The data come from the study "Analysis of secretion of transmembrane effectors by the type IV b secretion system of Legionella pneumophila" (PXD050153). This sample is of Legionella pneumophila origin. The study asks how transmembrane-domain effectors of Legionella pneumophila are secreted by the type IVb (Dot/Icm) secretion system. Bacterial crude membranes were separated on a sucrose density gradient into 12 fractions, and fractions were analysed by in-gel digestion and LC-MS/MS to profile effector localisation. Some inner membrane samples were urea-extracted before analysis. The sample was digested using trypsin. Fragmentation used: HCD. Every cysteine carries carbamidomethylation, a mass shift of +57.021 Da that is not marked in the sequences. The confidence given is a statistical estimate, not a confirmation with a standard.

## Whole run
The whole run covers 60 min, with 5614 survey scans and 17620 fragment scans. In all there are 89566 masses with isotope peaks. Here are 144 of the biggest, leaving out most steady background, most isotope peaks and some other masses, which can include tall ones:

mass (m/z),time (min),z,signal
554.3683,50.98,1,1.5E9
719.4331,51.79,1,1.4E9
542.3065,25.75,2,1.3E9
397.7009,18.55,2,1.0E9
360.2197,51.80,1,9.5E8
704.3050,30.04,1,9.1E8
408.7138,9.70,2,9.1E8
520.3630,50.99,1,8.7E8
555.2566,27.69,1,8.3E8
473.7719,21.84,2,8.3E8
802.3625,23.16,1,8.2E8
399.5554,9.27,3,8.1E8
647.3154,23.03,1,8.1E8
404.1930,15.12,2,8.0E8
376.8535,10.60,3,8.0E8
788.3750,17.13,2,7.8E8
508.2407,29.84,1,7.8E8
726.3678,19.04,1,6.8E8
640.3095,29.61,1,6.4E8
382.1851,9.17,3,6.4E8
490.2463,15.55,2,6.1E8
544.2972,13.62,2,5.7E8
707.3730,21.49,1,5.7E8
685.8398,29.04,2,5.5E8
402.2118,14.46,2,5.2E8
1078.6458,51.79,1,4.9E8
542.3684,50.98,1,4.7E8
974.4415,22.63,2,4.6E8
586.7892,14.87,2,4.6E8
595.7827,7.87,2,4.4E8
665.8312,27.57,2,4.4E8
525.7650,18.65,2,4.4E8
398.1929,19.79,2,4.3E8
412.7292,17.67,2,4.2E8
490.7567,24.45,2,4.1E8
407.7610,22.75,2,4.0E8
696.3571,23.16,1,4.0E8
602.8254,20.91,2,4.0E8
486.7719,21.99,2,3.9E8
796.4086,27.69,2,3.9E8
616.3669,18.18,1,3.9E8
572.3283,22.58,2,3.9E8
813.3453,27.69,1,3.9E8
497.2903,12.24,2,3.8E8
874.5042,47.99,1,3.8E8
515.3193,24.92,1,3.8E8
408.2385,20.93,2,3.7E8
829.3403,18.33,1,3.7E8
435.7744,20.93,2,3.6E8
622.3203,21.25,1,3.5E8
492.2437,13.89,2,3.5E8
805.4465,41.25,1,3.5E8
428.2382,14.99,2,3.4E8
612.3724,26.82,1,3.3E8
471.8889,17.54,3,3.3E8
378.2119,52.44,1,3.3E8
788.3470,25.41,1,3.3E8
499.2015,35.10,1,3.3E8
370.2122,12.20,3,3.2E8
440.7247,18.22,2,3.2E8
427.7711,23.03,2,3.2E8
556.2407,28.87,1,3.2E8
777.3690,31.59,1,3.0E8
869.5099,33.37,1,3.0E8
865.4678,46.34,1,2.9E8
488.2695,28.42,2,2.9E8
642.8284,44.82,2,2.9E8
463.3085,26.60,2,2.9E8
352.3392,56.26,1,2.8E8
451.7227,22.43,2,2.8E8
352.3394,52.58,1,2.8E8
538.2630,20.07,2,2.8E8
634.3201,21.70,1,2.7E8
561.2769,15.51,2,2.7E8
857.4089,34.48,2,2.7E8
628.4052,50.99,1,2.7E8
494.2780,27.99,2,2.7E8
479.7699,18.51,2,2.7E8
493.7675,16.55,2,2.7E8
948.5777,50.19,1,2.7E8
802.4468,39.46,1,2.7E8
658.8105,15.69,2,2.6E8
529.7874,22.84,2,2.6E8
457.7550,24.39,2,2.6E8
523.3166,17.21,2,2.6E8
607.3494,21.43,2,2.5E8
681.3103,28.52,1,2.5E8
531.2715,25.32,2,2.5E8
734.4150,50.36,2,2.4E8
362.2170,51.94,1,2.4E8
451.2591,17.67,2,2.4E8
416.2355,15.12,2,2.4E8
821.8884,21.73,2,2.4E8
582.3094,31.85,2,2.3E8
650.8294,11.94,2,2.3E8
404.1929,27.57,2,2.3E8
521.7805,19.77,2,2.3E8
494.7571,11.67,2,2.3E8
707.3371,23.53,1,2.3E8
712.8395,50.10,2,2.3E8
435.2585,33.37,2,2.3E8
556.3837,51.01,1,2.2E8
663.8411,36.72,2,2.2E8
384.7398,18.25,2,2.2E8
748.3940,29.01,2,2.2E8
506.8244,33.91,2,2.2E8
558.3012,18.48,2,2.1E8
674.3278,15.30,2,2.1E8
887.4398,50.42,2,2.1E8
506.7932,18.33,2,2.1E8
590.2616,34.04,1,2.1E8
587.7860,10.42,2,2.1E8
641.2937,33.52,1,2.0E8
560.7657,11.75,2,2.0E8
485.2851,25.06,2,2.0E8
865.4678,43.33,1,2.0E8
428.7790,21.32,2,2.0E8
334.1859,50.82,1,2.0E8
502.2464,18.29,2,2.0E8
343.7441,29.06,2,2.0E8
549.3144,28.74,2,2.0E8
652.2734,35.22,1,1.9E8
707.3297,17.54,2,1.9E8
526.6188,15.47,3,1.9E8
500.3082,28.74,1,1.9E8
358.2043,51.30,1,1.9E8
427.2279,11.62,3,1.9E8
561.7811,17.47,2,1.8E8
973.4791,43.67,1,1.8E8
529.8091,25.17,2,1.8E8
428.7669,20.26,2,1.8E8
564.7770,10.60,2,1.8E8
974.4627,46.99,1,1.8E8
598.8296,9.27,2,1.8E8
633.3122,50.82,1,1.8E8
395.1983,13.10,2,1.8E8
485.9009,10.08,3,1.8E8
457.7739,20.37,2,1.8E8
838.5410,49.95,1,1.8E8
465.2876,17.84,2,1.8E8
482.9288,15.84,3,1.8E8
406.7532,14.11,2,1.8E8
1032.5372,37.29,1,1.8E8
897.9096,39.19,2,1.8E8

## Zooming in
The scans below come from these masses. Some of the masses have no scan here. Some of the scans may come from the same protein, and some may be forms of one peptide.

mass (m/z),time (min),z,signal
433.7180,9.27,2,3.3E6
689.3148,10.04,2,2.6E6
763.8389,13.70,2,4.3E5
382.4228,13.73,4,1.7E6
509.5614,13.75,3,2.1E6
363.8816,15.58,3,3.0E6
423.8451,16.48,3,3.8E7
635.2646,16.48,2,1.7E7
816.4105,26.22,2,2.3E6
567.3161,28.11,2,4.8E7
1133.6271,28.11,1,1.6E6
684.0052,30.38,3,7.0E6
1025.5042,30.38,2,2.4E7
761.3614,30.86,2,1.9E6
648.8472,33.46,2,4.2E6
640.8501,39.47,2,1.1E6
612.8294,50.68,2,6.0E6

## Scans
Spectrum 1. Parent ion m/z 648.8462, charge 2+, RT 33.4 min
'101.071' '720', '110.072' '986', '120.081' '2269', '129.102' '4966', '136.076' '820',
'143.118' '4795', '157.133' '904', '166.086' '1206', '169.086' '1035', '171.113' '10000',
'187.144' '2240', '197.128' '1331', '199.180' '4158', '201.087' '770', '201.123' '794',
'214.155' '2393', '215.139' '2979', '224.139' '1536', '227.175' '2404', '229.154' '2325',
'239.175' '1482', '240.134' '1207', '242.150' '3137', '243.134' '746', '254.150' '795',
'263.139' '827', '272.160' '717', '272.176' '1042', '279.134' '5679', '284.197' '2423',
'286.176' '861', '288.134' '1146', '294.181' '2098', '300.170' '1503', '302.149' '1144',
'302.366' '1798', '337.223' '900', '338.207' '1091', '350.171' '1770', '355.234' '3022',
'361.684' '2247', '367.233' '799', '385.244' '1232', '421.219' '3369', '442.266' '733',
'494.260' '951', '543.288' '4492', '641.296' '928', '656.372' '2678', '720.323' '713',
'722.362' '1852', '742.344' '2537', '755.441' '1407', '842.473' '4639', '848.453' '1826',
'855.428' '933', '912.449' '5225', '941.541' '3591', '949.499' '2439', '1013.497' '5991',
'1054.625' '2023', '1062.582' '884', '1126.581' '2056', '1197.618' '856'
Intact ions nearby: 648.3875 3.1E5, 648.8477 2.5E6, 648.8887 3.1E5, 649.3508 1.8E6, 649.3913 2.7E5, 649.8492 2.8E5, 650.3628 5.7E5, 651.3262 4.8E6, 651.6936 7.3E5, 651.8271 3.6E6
Peptide: VALTGLTM(+15.99)AEKF
Probability correct: 99%
From: ATP synthase subunit beta (atpD, Q5ZRA1)
Labelled peaks: [(166.086, "y1"), (294.181, "y2"), (494.260, "y4"), (641.296, "y5"), (742.344, "y6"), (855.428, "y7"), (912.449, "y8"), (1013.497, "y9"), (1126.581, "y10"), (1197.618, "y11"), (171.113, "b2"), (284.197, "b3"), (385.244, "b4"), (442.266, "b5"), (848.453, "y8-CH4SO"), (949.499, "y9-CH4SO"), (1062.582, "y10-CH4SO"), (367.233, "b4-H2O"), (143.118, "a2"), (254.150, "int. LTG-H2O"), (272.160, "int. LTG"), (286.176, "int. ALT"), (120.081, "immonium F")]

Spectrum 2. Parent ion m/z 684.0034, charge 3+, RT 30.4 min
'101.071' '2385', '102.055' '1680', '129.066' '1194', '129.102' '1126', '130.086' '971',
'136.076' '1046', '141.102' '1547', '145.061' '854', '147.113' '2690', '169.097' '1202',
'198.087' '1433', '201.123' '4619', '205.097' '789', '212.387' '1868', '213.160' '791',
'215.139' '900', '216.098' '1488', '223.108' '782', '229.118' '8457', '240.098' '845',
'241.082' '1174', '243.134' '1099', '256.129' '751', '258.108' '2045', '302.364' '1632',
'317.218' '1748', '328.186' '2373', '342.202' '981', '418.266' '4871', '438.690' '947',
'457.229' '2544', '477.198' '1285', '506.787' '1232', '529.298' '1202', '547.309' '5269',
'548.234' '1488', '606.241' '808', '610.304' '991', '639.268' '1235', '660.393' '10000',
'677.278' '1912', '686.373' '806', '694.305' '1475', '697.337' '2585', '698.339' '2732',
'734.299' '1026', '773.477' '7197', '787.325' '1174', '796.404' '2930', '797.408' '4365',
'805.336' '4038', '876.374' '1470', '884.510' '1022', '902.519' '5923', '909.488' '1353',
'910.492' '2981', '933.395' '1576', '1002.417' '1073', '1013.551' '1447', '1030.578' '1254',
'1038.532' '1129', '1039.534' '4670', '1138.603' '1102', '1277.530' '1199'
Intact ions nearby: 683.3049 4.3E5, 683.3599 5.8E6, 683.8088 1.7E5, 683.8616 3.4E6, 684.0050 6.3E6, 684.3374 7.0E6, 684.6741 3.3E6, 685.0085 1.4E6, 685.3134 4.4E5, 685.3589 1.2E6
Peptide: APSYEEQAGSQELLETGIK
Probability correct: 99%
From: ATP synthase subunit beta (atpD, Q5ZRA1)
Labelled peaks: [(147.113, "y1"), (317.218, "y3"), (418.266, "y4"), (547.309, "y5"), (660.393, "y6"), (773.477, "y7"), (902.519, "y8"), (1030.578, "y9"), (169.097, "b2"), (256.129, "b3"), (548.234, "b5"), (677.278, "b6"), (805.336, "b7"), (876.374, "b8"), (933.395, "b9"), (1277.530, "b12"), (129.102, "y1-H2O"), (130.086, "y1-NH3"), (201.123, "y4-NH3(2+)"), (529.298, "y5-H2O"), (884.510, "y8-H2O"), (1013.551, "y9-NH3"), (506.787, "y9-H2O(2+)"), (787.325, "b7-H2O"), (1002.417, "b10-H2O"), (141.102, "a2"), (129.066, "int. AG"), (145.061, "int. GS"), (198.087, "int. SQ-H2O"), (215.139, "int. EL-CO"), (216.098, "int. SQ"), (240.098, "int. EQ-H2O"), (243.134, "int. EL"), (258.108, "int. EQ"), (477.198, "int. PSYE"), (606.241, "int. PSYEE"), (734.299, "int. PSYEEQ"), (101.071, "immonium Q"), (102.055, "immonium E"), (136.076, "immonium Y")]

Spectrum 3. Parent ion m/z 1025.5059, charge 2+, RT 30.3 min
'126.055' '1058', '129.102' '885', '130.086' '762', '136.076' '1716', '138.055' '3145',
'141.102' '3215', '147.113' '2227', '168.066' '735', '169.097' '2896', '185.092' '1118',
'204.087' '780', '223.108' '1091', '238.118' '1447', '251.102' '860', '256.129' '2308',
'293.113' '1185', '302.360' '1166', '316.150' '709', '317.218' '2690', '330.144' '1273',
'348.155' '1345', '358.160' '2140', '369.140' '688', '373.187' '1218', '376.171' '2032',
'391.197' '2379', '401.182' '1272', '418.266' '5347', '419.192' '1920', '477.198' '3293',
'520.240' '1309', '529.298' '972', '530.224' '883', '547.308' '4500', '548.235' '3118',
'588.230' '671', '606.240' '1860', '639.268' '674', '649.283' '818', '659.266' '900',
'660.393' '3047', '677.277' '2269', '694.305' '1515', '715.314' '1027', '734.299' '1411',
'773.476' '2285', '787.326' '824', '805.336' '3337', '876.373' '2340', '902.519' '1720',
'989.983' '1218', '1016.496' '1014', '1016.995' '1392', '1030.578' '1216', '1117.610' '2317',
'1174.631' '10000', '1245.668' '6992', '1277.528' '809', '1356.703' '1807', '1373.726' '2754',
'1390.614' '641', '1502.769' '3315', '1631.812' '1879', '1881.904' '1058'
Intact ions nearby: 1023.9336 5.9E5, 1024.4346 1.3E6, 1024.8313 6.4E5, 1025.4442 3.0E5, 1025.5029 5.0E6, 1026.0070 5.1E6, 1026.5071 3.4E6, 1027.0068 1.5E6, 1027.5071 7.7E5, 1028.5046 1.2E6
The same neutral mass as scan 2, in a different charge state and at about the same time. The peaks in common include that scan's y1, y3, y4, y5, y6, y7, y8 and y9.
Peptide: APSYEEQAGSQELLETGIK
Probability correct: 99%
From: ATP synthase subunit beta (atpD, Q5ZRA1)
Labelled peaks: [(147.113, "y1"), (317.218, "y3"), (418.266, "y4"), (547.308, "y5"), (660.393, "y6"), (773.476, "y7"), (902.519, "y8"), (1030.578, "y9"), (1117.610, "y10"), (1174.631, "y11"), (1245.668, "y12"), (1373.726, "y13"), (1502.769, "y14"), (1631.812, "y15"), (1881.904, "y17"), (989.983, "y18(2+)"), (169.097, "b2"), (256.129, "b3"), (419.192, "b4"), (548.235, "b5"), (677.277, "b6"), (805.336, "b7"), (876.373, "b8"), (1277.528, "b12"), (1390.614, "b13"), (129.102, "y1-H2O"), (130.086, "y1-NH3"), (529.298, "y5-H2O"), (1356.703, "y13-NH3"), (238.118, "b3-H2O"), (401.182, "b4-H2O"), (530.224, "b5-H2O"), (659.266, "b6-H2O"), (787.326, "b7-H2O"), (141.102, "a2"), (391.197, "a4"), (520.240, "a5"), (649.283, "a6"), (1016.496, "parent-H2O(2+)"), (1016.995, "parent-NH3(2+)"), (185.092, "int. PS"), (223.108, "int. SY-CO"), (251.102, "int. SY"), (293.113, "int. YE"), (330.144, "int. PSY-H2O"), (348.155, "int. PSY"), (477.198, "int. PSYE"), (606.240, "int. PSYEE"), (734.299, "int. PSYEEQ"), (136.076, "immonium Y")]

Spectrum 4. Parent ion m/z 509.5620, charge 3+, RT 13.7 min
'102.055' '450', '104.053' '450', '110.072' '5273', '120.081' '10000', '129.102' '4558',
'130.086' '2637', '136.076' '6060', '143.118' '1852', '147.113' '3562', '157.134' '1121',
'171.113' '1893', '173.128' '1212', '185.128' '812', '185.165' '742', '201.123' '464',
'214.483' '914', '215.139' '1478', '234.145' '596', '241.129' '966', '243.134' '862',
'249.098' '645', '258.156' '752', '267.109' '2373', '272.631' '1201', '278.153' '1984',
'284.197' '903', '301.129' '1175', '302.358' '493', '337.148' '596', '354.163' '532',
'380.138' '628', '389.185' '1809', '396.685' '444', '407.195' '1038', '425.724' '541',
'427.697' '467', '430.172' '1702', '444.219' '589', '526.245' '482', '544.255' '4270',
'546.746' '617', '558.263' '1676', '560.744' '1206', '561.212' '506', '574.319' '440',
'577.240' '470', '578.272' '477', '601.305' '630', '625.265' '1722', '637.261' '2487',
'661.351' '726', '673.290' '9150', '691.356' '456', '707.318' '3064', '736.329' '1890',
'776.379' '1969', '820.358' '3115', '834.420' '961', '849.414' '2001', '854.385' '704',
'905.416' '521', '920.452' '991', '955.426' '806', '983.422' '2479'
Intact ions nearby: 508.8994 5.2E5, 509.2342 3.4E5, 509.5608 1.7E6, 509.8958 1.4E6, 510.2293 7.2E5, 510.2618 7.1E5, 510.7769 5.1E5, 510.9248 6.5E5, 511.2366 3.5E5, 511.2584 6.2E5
Peptide: TREGNDFYHEMK
Probability correct: 99%
From: ATP synthase subunit beta (atpD, Q5ZRA1)
Labelled peaks: [(147.113, "y1"), (278.153, "y2"), (407.195, "y3"), (544.255, "y4"), (272.631, "y4(2+)"), (707.318, "y5"), (354.163, "y5(2+)"), (854.385, "y6"), (427.697, "y6(2+)"), (258.156, "b2"), (444.219, "b4"), (558.263, "b5"), (673.290, "b6"), (337.148, "b6(2+)"), (820.358, "b7"), (983.422, "b8"), (560.744, "b9(2+)"), (625.265, "b10(2+)"), (129.102, "y1-H2O"), (130.086, "y1-NH3"), (389.185, "y3-H2O"), (526.245, "y4-H2O"), (241.129, "b2-NH3"), (955.426, "a8"), (249.098, "int. HE-H2O"), (267.109, "int. HE"), (301.129, "int. YH"), (430.172, "int. YHE"), (561.212, "int. YHEM"), (577.240, "int. FYHE"), (102.055, "immonium E"), (104.053, "immonium M"), (110.072, "immonium H"), (120.081, "immonium F"), (136.076, "immonium Y")]

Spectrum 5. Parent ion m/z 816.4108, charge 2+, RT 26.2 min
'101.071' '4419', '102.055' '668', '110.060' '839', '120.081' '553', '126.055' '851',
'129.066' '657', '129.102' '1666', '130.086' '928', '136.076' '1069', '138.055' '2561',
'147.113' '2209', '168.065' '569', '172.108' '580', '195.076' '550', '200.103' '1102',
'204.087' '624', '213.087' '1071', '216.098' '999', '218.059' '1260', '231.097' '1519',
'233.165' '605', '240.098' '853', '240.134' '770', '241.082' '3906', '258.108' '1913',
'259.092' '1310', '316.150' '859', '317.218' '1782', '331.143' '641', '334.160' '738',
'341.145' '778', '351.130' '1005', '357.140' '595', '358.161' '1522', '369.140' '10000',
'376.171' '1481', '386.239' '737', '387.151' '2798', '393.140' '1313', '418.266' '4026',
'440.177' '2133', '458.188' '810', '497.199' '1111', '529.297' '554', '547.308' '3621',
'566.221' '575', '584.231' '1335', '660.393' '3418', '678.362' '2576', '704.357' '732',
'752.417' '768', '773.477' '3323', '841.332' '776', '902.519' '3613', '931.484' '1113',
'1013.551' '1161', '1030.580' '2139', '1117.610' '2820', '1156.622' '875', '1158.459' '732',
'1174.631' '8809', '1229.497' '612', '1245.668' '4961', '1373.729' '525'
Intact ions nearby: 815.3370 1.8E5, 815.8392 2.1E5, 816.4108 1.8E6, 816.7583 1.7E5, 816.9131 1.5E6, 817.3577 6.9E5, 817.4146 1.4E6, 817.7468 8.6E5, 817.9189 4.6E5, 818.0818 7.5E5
Relative to scan 2, the neutral mass is about 418.18 Da lighter. Shared peaks include that scan's y1, y3, y4, y5, y6, y7, y8 and y9. Shifted by that mass: scan 2's b6 to 259.092 (b2 here), b7 to 387.151 (b3 here), b8 to 458.188 (b4 here).
Peptide: EEQAGSQELLETGIK
Probability correct: 99%
From: ATP synthase subunit beta (atpD, Q5ZRA1)
Labelled peaks: [(147.113, "y1"), (317.218, "y3"), (418.266, "y4"), (547.308, "y5"), (660.393, "y6"), (773.477, "y7"), (902.519, "y8"), (1030.580, "y9"), (1117.610, "y10"), (1174.631, "y11"), (1245.668, "y12"), (1373.729, "y13"), (259.092, "b2"), (387.151, "b3"), (458.188, "b4"), (129.102, "y1-H2O"), (130.086, "y1-NH3"), (529.297, "y5-H2O"), (1013.551, "y9-NH3"), (1156.622, "y11-H2O"), (678.362, "y13-H2O(2+)"), (241.082, "b2-H2O"), (369.140, "b3-H2O"), (440.177, "b4-H2O"), (497.199, "b5-H2O"), (584.231, "b6-H2O"), (841.332, "b8-H2O"), (102.055, "a1"), (231.097, "a2"), (129.066, "int. AG"), (172.108, "int. QA-CO"), (200.103, "int. QA"), (216.098, "int. SQ"), (240.098, "int. EQ-H2O"), (258.108, "int. EQ"), (101.071, "immonium Q")]

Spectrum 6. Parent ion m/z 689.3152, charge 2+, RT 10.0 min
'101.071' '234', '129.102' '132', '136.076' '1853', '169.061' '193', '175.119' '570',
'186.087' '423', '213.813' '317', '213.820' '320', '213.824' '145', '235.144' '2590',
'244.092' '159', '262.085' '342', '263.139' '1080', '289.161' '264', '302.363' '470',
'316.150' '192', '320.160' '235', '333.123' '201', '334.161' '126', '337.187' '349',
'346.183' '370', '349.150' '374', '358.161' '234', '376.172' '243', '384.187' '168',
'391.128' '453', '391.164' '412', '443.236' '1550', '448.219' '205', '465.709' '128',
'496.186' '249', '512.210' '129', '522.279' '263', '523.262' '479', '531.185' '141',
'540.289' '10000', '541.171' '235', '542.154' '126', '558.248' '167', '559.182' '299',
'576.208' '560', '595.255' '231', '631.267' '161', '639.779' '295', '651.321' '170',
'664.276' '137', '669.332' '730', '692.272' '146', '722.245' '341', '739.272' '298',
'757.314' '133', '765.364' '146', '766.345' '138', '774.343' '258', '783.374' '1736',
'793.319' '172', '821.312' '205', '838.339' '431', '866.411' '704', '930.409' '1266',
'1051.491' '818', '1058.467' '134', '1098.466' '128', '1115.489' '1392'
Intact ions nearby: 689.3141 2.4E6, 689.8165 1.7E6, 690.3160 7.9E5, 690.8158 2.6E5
Peptide: VYGQM(+15.99)NEPPGNR
Probability correct: 99%
From: ATP synthase subunit beta (atpD, Q5ZRA1)
Labelled peaks: [(175.119, "y1"), (289.161, "y2"), (346.183, "y3"), (443.236, "y4"), (540.289, "y5"), (669.332, "y6"), (783.374, "y7"), (930.409, "y8"), (465.709, "y8(2+)"), (1058.467, "y9"), (1115.489, "y10"), (558.248, "y10(2+)"), (639.779, "y11(2+)"), (263.139, "b2"), (320.160, "b3"), (448.219, "b4"), (595.255, "b5"), (838.339, "b7"), (523.262, "y5-NH3"), (651.321, "y6-H2O"), (765.364, "y7-H2O"), (766.345, "y7-NH3"), (866.411, "y8-CH4SO"), (1051.491, "y10-CH4SO"), (1098.466, "y10-NH3"), (631.267, "y11-NH3(2+)"), (692.272, "b6-NH3"), (774.343, "b7-CH4SO"), (821.312, "b7-NH3"), (235.144, "a2"), (186.087, "int. GQ"), (244.092, "int. NE"), (262.085, "int. M(+15.99)N"), (333.123, "int. GQM(+15.99)"), (349.150, "int. YGQ"), (391.128, "int. M(+15.99)NE"), (496.186, "int. YGQM(+15.99)"), (101.071, "immonium Q"), (136.076, "immonium Y")]

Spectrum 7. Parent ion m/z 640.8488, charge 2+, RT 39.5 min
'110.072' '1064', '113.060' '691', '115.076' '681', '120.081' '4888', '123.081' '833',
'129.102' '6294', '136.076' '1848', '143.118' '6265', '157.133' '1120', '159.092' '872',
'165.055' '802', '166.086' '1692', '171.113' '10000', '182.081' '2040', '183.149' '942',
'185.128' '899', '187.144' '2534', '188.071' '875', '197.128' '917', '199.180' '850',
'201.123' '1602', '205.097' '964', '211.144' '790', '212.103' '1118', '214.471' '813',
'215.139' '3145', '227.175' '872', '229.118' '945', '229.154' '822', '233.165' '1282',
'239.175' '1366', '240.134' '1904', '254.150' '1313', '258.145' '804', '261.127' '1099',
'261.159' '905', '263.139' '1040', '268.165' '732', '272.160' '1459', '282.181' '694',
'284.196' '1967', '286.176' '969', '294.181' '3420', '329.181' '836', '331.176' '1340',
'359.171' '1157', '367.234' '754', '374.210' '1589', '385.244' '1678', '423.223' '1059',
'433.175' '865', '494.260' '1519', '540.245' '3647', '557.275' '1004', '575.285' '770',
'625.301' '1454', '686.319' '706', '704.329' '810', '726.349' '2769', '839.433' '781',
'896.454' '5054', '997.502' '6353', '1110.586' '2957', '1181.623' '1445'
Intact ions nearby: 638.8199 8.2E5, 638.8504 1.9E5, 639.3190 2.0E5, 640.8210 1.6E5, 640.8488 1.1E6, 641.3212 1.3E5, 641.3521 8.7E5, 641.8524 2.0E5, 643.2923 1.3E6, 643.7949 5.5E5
Relative to scan 1, this peptide measures about 15.99 Da lighter. The peaks in common include scan 1's b2, b3, b4, y1, y2 and y4. Moved by the same mass: that scan's y5 to 625.301, y6 to 726.349, y7 to 839.433, y8 to 896.454, y9 to 997.502.
Peptide: VALTGLTMAEKF
Probability correct: 99%
From: ATP synthase subunit beta (atpD, Q5ZRA1)
Labelled peaks: [(166.086, "y1"), (294.181, "y2"), (423.223, "y3"), (494.260, "y4"), (625.301, "y5"), (726.349, "y6"), (839.433, "y7"), (896.454, "y8"), (997.502, "y9"), (1110.586, "y10"), (1181.623, "y11"), (171.113, "b2"), (284.196, "b3"), (385.244, "b4"), (367.234, "b4-H2O"), (143.118, "a2"), (157.133, "int. AL-CO"), (185.128, "int. AL"), (187.144, "int. LT-CO"), (197.128, "int. LT-H2O"), (215.139, "int. LT"), (240.134, "int. EK-H2O"), (254.150, "int. LTG-H2O"), (258.145, "int. EK"), (268.165, "int. ALT-H2O"), (272.160, "int. LTG"), (286.176, "int. ALT"), (329.181, "int. AEK"), (433.175, "int. TMAE"), (120.081, "immonium F")]

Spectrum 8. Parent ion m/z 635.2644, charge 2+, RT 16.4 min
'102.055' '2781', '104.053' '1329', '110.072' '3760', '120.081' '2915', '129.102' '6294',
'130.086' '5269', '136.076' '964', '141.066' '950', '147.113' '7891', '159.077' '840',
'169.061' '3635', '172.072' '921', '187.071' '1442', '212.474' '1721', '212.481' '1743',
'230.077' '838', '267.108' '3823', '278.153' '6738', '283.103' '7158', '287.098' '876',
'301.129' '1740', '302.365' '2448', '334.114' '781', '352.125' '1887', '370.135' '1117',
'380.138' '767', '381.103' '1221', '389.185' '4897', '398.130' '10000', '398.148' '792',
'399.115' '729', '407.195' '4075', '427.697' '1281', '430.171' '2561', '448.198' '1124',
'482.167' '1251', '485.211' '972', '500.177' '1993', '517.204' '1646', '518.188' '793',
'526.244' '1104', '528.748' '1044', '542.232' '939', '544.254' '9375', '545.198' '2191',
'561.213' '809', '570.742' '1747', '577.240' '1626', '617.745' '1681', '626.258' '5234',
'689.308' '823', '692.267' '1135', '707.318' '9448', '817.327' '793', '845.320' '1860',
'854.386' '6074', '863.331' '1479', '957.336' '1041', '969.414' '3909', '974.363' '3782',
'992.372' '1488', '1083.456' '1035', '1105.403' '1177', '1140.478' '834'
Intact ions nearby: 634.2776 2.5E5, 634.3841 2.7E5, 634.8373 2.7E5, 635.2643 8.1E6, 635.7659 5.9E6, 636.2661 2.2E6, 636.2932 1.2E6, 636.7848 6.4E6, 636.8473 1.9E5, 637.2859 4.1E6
Relative to scan 4, this peptide measures about 257.15 Da lighter. Recurring here: that scan's y1, y2, y3, y4, y5, y6 and y6(2+). Shifted by that mass: that scan's b4 to 187.071 (b2 here).
Peptide: EGNDFYHEMK
Probability correct: 99%
From: ATP synthase subunit beta (atpD, Q5ZRA1)
Labelled peaks: [(147.113, "y1"), (278.153, "y2"), (407.195, "y3"), (544.254, "y4"), (707.318, "y5"), (854.386, "y6"), (427.697, "y6(2+)"), (969.414, "y7"), (485.211, "y7(2+)"), (1083.456, "y8"), (542.232, "y8(2+)"), (1140.478, "y9"), (570.742, "y9(2+)"), (187.071, "b2"), (863.331, "b7"), (992.372, "b8"), (129.102, "y1-H2O"), (130.086, "y1-NH3"), (389.185, "y3-H2O"), (526.244, "y4-H2O"), (689.308, "y5-H2O"), (169.061, "b2-H2O"), (283.103, "b3-H2O"), (398.130, "b4-H2O"), (399.115, "b4-NH3"), (545.198, "b5-H2O"), (845.320, "b7-H2O"), (974.363, "b8-H2O"), (1105.403, "b9-H2O"), (102.055, "a1"), (159.077, "a2"), (626.258, "parent-H2O(2+)"), (172.072, "int. GN"), (230.077, "int. ND"), (267.108, "int. HE"), (287.098, "int. GND"), (301.129, "int. YH"), (380.138, "int. HEM-H2O"), (398.148, "int. HEM"), (430.171, "int. YHE"), (448.198, "int. FYH"), (561.213, "int. YHEM"), (577.240, "int. FYHE"), (104.053, "immonium M"), (110.072, "immonium H"), (120.081, "immonium F"), (136.076, "immonium Y")]

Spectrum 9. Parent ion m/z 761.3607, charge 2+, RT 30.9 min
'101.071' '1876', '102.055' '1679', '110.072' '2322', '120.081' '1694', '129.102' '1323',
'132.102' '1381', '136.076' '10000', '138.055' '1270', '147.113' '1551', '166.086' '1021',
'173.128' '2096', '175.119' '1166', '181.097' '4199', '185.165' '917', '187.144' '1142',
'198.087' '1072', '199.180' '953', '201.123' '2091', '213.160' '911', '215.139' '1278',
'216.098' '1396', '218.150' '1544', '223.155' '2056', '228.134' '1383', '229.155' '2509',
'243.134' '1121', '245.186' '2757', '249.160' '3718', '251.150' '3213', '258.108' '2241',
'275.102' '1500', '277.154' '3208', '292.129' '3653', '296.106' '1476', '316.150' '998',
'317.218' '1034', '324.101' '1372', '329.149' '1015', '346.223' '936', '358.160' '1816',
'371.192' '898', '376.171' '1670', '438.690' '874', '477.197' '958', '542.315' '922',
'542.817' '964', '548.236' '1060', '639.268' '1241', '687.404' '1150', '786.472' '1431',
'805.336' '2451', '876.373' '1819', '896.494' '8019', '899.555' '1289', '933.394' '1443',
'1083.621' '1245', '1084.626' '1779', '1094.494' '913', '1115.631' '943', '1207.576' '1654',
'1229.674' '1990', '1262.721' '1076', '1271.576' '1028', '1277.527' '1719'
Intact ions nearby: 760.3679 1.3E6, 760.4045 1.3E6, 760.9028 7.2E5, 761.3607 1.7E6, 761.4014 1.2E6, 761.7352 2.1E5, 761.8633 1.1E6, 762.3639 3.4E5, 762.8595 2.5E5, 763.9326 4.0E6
Compared with scan 2, the neutral mass is about 528.28 Da lighter. Recurring here: scan 2's b5, b7, b8, b9 and b12.
Peptide: APSYEEQAGSQELL
Probability correct: 85%
From: ATP synthase subunit beta (atpD, Q5ZRA1)
Labelled peaks: [(132.102, "y1"), (245.186, "y2"), (548.236, "b5"), (805.336, "b7"), (876.373, "b8"), (933.394, "b9"), (1277.527, "b12"), (228.134, "a3"), (198.087, "int. AGS-H2O"), (216.098, "int. AGS"), (371.192, "int. QEL"), (477.197, "int. PSYE"), (101.071, "immonium Q"), (102.055, "immonium E"), (136.076, "immonium Y")]

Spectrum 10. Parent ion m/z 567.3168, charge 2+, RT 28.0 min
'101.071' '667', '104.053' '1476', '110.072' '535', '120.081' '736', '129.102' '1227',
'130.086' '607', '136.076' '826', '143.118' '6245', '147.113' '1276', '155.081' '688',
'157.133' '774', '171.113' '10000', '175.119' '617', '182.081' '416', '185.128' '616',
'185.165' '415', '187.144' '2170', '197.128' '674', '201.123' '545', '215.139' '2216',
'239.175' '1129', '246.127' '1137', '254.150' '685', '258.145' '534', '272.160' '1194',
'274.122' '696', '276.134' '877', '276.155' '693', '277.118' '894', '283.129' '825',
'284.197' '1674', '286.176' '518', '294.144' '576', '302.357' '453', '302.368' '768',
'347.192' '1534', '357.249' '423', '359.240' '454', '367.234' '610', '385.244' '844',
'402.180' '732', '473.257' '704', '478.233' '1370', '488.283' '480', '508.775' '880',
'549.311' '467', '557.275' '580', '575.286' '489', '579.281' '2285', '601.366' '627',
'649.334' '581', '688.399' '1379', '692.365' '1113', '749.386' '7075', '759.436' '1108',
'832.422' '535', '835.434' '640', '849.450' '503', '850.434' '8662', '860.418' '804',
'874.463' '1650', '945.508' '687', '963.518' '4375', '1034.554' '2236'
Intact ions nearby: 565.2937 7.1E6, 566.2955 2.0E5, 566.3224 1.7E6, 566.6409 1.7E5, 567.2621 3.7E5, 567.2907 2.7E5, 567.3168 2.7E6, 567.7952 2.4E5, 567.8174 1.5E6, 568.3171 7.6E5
Against scan 7, this peptide measures about 147.06 Da lighter. Shared peaks include scan 7's b2, b3 and b4. Moved by the same mass: scan 7's y2 to 147.113 (y1 here), y3 to 276.155 (y2 here), y4 to 347.192 (y3 here), y5 to 478.233 (y4 here), y6 to 579.281 (y5 here).
Peptide: VALTGLTMAEK
Probability correct: 99%
From: ATP synthase subunit beta (atpD, Q5ZRA1)
Labelled peaks: [(147.113, "y1"), (276.155, "y2"), (347.192, "y3"), (478.233, "y4"), (579.281, "y5"), (692.365, "y6"), (749.386, "y7"), (850.434, "y8"), (963.518, "y9"), (1034.554, "y10"), (171.113, "b2"), (284.197, "b3"), (385.244, "b4"), (129.102, "y1-H2O"), (130.086, "y1-NH3"), (258.145, "y2-H2O"), (832.422, "y8-H2O"), (945.508, "y9-H2O"), (473.257, "y9-H2O(2+)"), (508.775, "y10-H2O(2+)"), (367.234, "b4-H2O"), (143.118, "a2"), (357.249, "a4"), (157.133, "int. AL-CO"), (185.128, "int. AL"), (187.144, "int. LT-CO"), (197.128, "int. LT-H2O"), (215.139, "int. LT"), (254.150, "int. LTG-H2O"), (272.160, "int. LTG"), (286.176, "int. ALT"), (104.053, "immonium M")]
Probably mixed in: AGMDASLEALR, 2+, precursor 567.29. Ions: y1 175.119, y3 359.240, y4 488.283, y5 601.366, y6 688.399, y7 759.436, y8 874.463

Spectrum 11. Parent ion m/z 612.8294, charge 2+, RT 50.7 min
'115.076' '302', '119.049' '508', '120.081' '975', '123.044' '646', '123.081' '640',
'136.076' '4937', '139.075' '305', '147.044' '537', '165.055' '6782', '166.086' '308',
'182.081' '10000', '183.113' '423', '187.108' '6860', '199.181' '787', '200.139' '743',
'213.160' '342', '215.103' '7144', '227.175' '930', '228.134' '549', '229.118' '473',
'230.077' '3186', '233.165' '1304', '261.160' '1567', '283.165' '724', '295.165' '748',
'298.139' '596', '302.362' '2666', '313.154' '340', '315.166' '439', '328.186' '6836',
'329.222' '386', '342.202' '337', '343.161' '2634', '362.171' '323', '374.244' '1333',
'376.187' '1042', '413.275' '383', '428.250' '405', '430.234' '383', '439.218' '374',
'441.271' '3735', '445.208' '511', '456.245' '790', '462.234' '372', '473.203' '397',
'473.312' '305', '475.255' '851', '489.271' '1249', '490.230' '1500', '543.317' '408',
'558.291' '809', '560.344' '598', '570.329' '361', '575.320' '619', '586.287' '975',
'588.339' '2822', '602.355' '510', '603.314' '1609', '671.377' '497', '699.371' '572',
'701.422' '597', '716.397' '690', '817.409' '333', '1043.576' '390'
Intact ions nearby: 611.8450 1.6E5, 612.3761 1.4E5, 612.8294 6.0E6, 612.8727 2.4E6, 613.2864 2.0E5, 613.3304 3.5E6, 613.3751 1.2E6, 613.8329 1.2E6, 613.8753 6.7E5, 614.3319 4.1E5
Peptide: DVLLFIDNIY
Probability correct: 99%
From: ATP synthase subunit beta (atpD, Q5ZRA1)
Labelled peaks: [(182.081, "y1"), (295.165, "y2"), (215.103, "b2"), (328.186, "b3"), (441.271, "b4"), (588.339, "b5"), (701.422, "b6"), (1043.576, "b9"), (570.329, "b5-H2O"), (187.108, "a2"), (413.275, "a4"), (560.344, "a5"), (199.181, "int. LL-CO"), (200.139, "int. NI-CO"), (213.160, "int. VL"), (227.175, "int. LL"), (228.134, "int. NI"), (229.118, "int. ID"), (230.077, "int. DN"), (233.165, "int. LF-CO"), (261.160, "int. LF"), (343.161, "int. IDN"), (374.244, "int. LLF"), (376.187, "int. FID"), (456.245, "int. IDNI"), (473.312, "int. VLLF"), (489.271, "int. LFID"), (490.230, "int. FIDN"), (120.081, "immonium F"), (136.076, "immonium Y")]

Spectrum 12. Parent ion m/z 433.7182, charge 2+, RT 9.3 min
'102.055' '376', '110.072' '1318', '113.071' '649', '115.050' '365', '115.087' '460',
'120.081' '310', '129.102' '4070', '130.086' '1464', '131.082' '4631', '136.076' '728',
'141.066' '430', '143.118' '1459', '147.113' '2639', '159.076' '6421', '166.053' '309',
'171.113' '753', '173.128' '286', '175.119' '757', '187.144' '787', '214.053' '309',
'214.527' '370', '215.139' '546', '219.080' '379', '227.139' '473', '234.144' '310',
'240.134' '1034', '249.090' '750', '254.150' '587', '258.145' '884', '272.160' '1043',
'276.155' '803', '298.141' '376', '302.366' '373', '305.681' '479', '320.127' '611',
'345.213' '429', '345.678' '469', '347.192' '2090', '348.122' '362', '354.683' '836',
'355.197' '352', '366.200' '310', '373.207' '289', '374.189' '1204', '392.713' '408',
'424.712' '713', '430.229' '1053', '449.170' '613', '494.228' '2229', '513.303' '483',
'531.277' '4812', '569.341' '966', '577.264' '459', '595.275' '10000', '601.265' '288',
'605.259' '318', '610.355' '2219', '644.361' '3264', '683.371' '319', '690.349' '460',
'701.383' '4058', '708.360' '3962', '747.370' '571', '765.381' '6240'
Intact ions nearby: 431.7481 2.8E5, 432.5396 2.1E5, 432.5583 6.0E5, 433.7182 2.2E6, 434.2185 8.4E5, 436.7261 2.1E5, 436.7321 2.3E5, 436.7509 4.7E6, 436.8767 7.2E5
Relative to scan 10, this peptide measures about 267.20 Da lighter. Shared peaks include scan 10's y1, y2 and y3.
Peptide: TGLTM(+15.99)AEK
Probability correct: 99%
From: ATP synthase subunit beta (atpD, Q5ZRA1)
Labelled peaks: [(147.113, "y1"), (276.155, "y2"), (347.192, "y3"), (494.228, "y4"), (595.275, "y5"), (298.141, "y5(2+)"), (708.360, "y6"), (354.683, "y6(2+)"), (765.381, "y7"), (159.076, "b2"), (272.160, "b3"), (373.207, "b4"), (129.102, "y1-H2O"), (130.086, "y1-NH3"), (258.145, "y2-H2O"), (430.229, "y4-CH4SO"), (531.277, "y5-CH4SO"), (577.264, "y5-H2O"), (644.361, "y6-CH4SO"), (690.349, "y6-H2O"), (345.678, "y6-H2O(2+)"), (701.383, "y7-CH4SO"), (747.370, "y7-H2O"), (374.189, "y7-H2O(2+)"), (141.066, "b2-H2O"), (254.150, "b3-H2O"), (355.197, "b4-H2O"), (131.082, "a2"), (345.213, "a4"), (424.712, "parent-H2O(2+)"), (143.118, "int. GL-CO"), (171.113, "int. GL"), (187.144, "int. LT-CO"), (215.139, "int. LT"), (219.080, "int. M(+15.99)A"), (249.090, "int. TM(+15.99)"), (320.127, "int. TM(+15.99)A"), (348.122, "int. M(+15.99)AE"), (449.170, "int. TM(+15.99)AE"), (102.055, "immonium E")]

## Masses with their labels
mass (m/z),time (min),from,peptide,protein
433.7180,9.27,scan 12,TGLTM(+15.99)AEK,atpD
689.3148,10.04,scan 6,VYGQM(+15.99)NEPPGNR,atpD
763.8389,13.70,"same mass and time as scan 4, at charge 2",TREGNDFYHEMK,atpD
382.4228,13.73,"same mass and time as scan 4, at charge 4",TREGNDFYHEMK,atpD
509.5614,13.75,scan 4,TREGNDFYHEMK,atpD
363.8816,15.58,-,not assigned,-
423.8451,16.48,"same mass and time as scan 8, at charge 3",EGNDFYHEMK,atpD
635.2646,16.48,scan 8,EGNDFYHEMK,atpD
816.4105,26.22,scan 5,EEQAGSQELLETGIK,atpD
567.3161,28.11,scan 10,VALTGLTMAEK,atpD
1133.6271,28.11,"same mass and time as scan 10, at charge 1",VALTGLTMAEK,atpD
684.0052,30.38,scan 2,APSYEEQAGSQELLETGIK,atpD
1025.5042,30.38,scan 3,APSYEEQAGSQELLETGIK,atpD
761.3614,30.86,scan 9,APSYEEQAGSQELL,atpD
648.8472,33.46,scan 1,VALTGLTM(+15.99)AEKF,atpD
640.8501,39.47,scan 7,VALTGLTMAEKF,atpD
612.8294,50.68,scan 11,DVLLFIDNIY,atpD

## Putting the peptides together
- Scans 1, 2, 3, 4, 5, 6, 7, 8, 9, 10, 11 and 12: 10 peptides of ATP synthase subunit beta (atpD, Q5ZRA1). These scans cover residues 112-130, 182-193, 204-215, 218-229 and 235-244 of its 458 residues.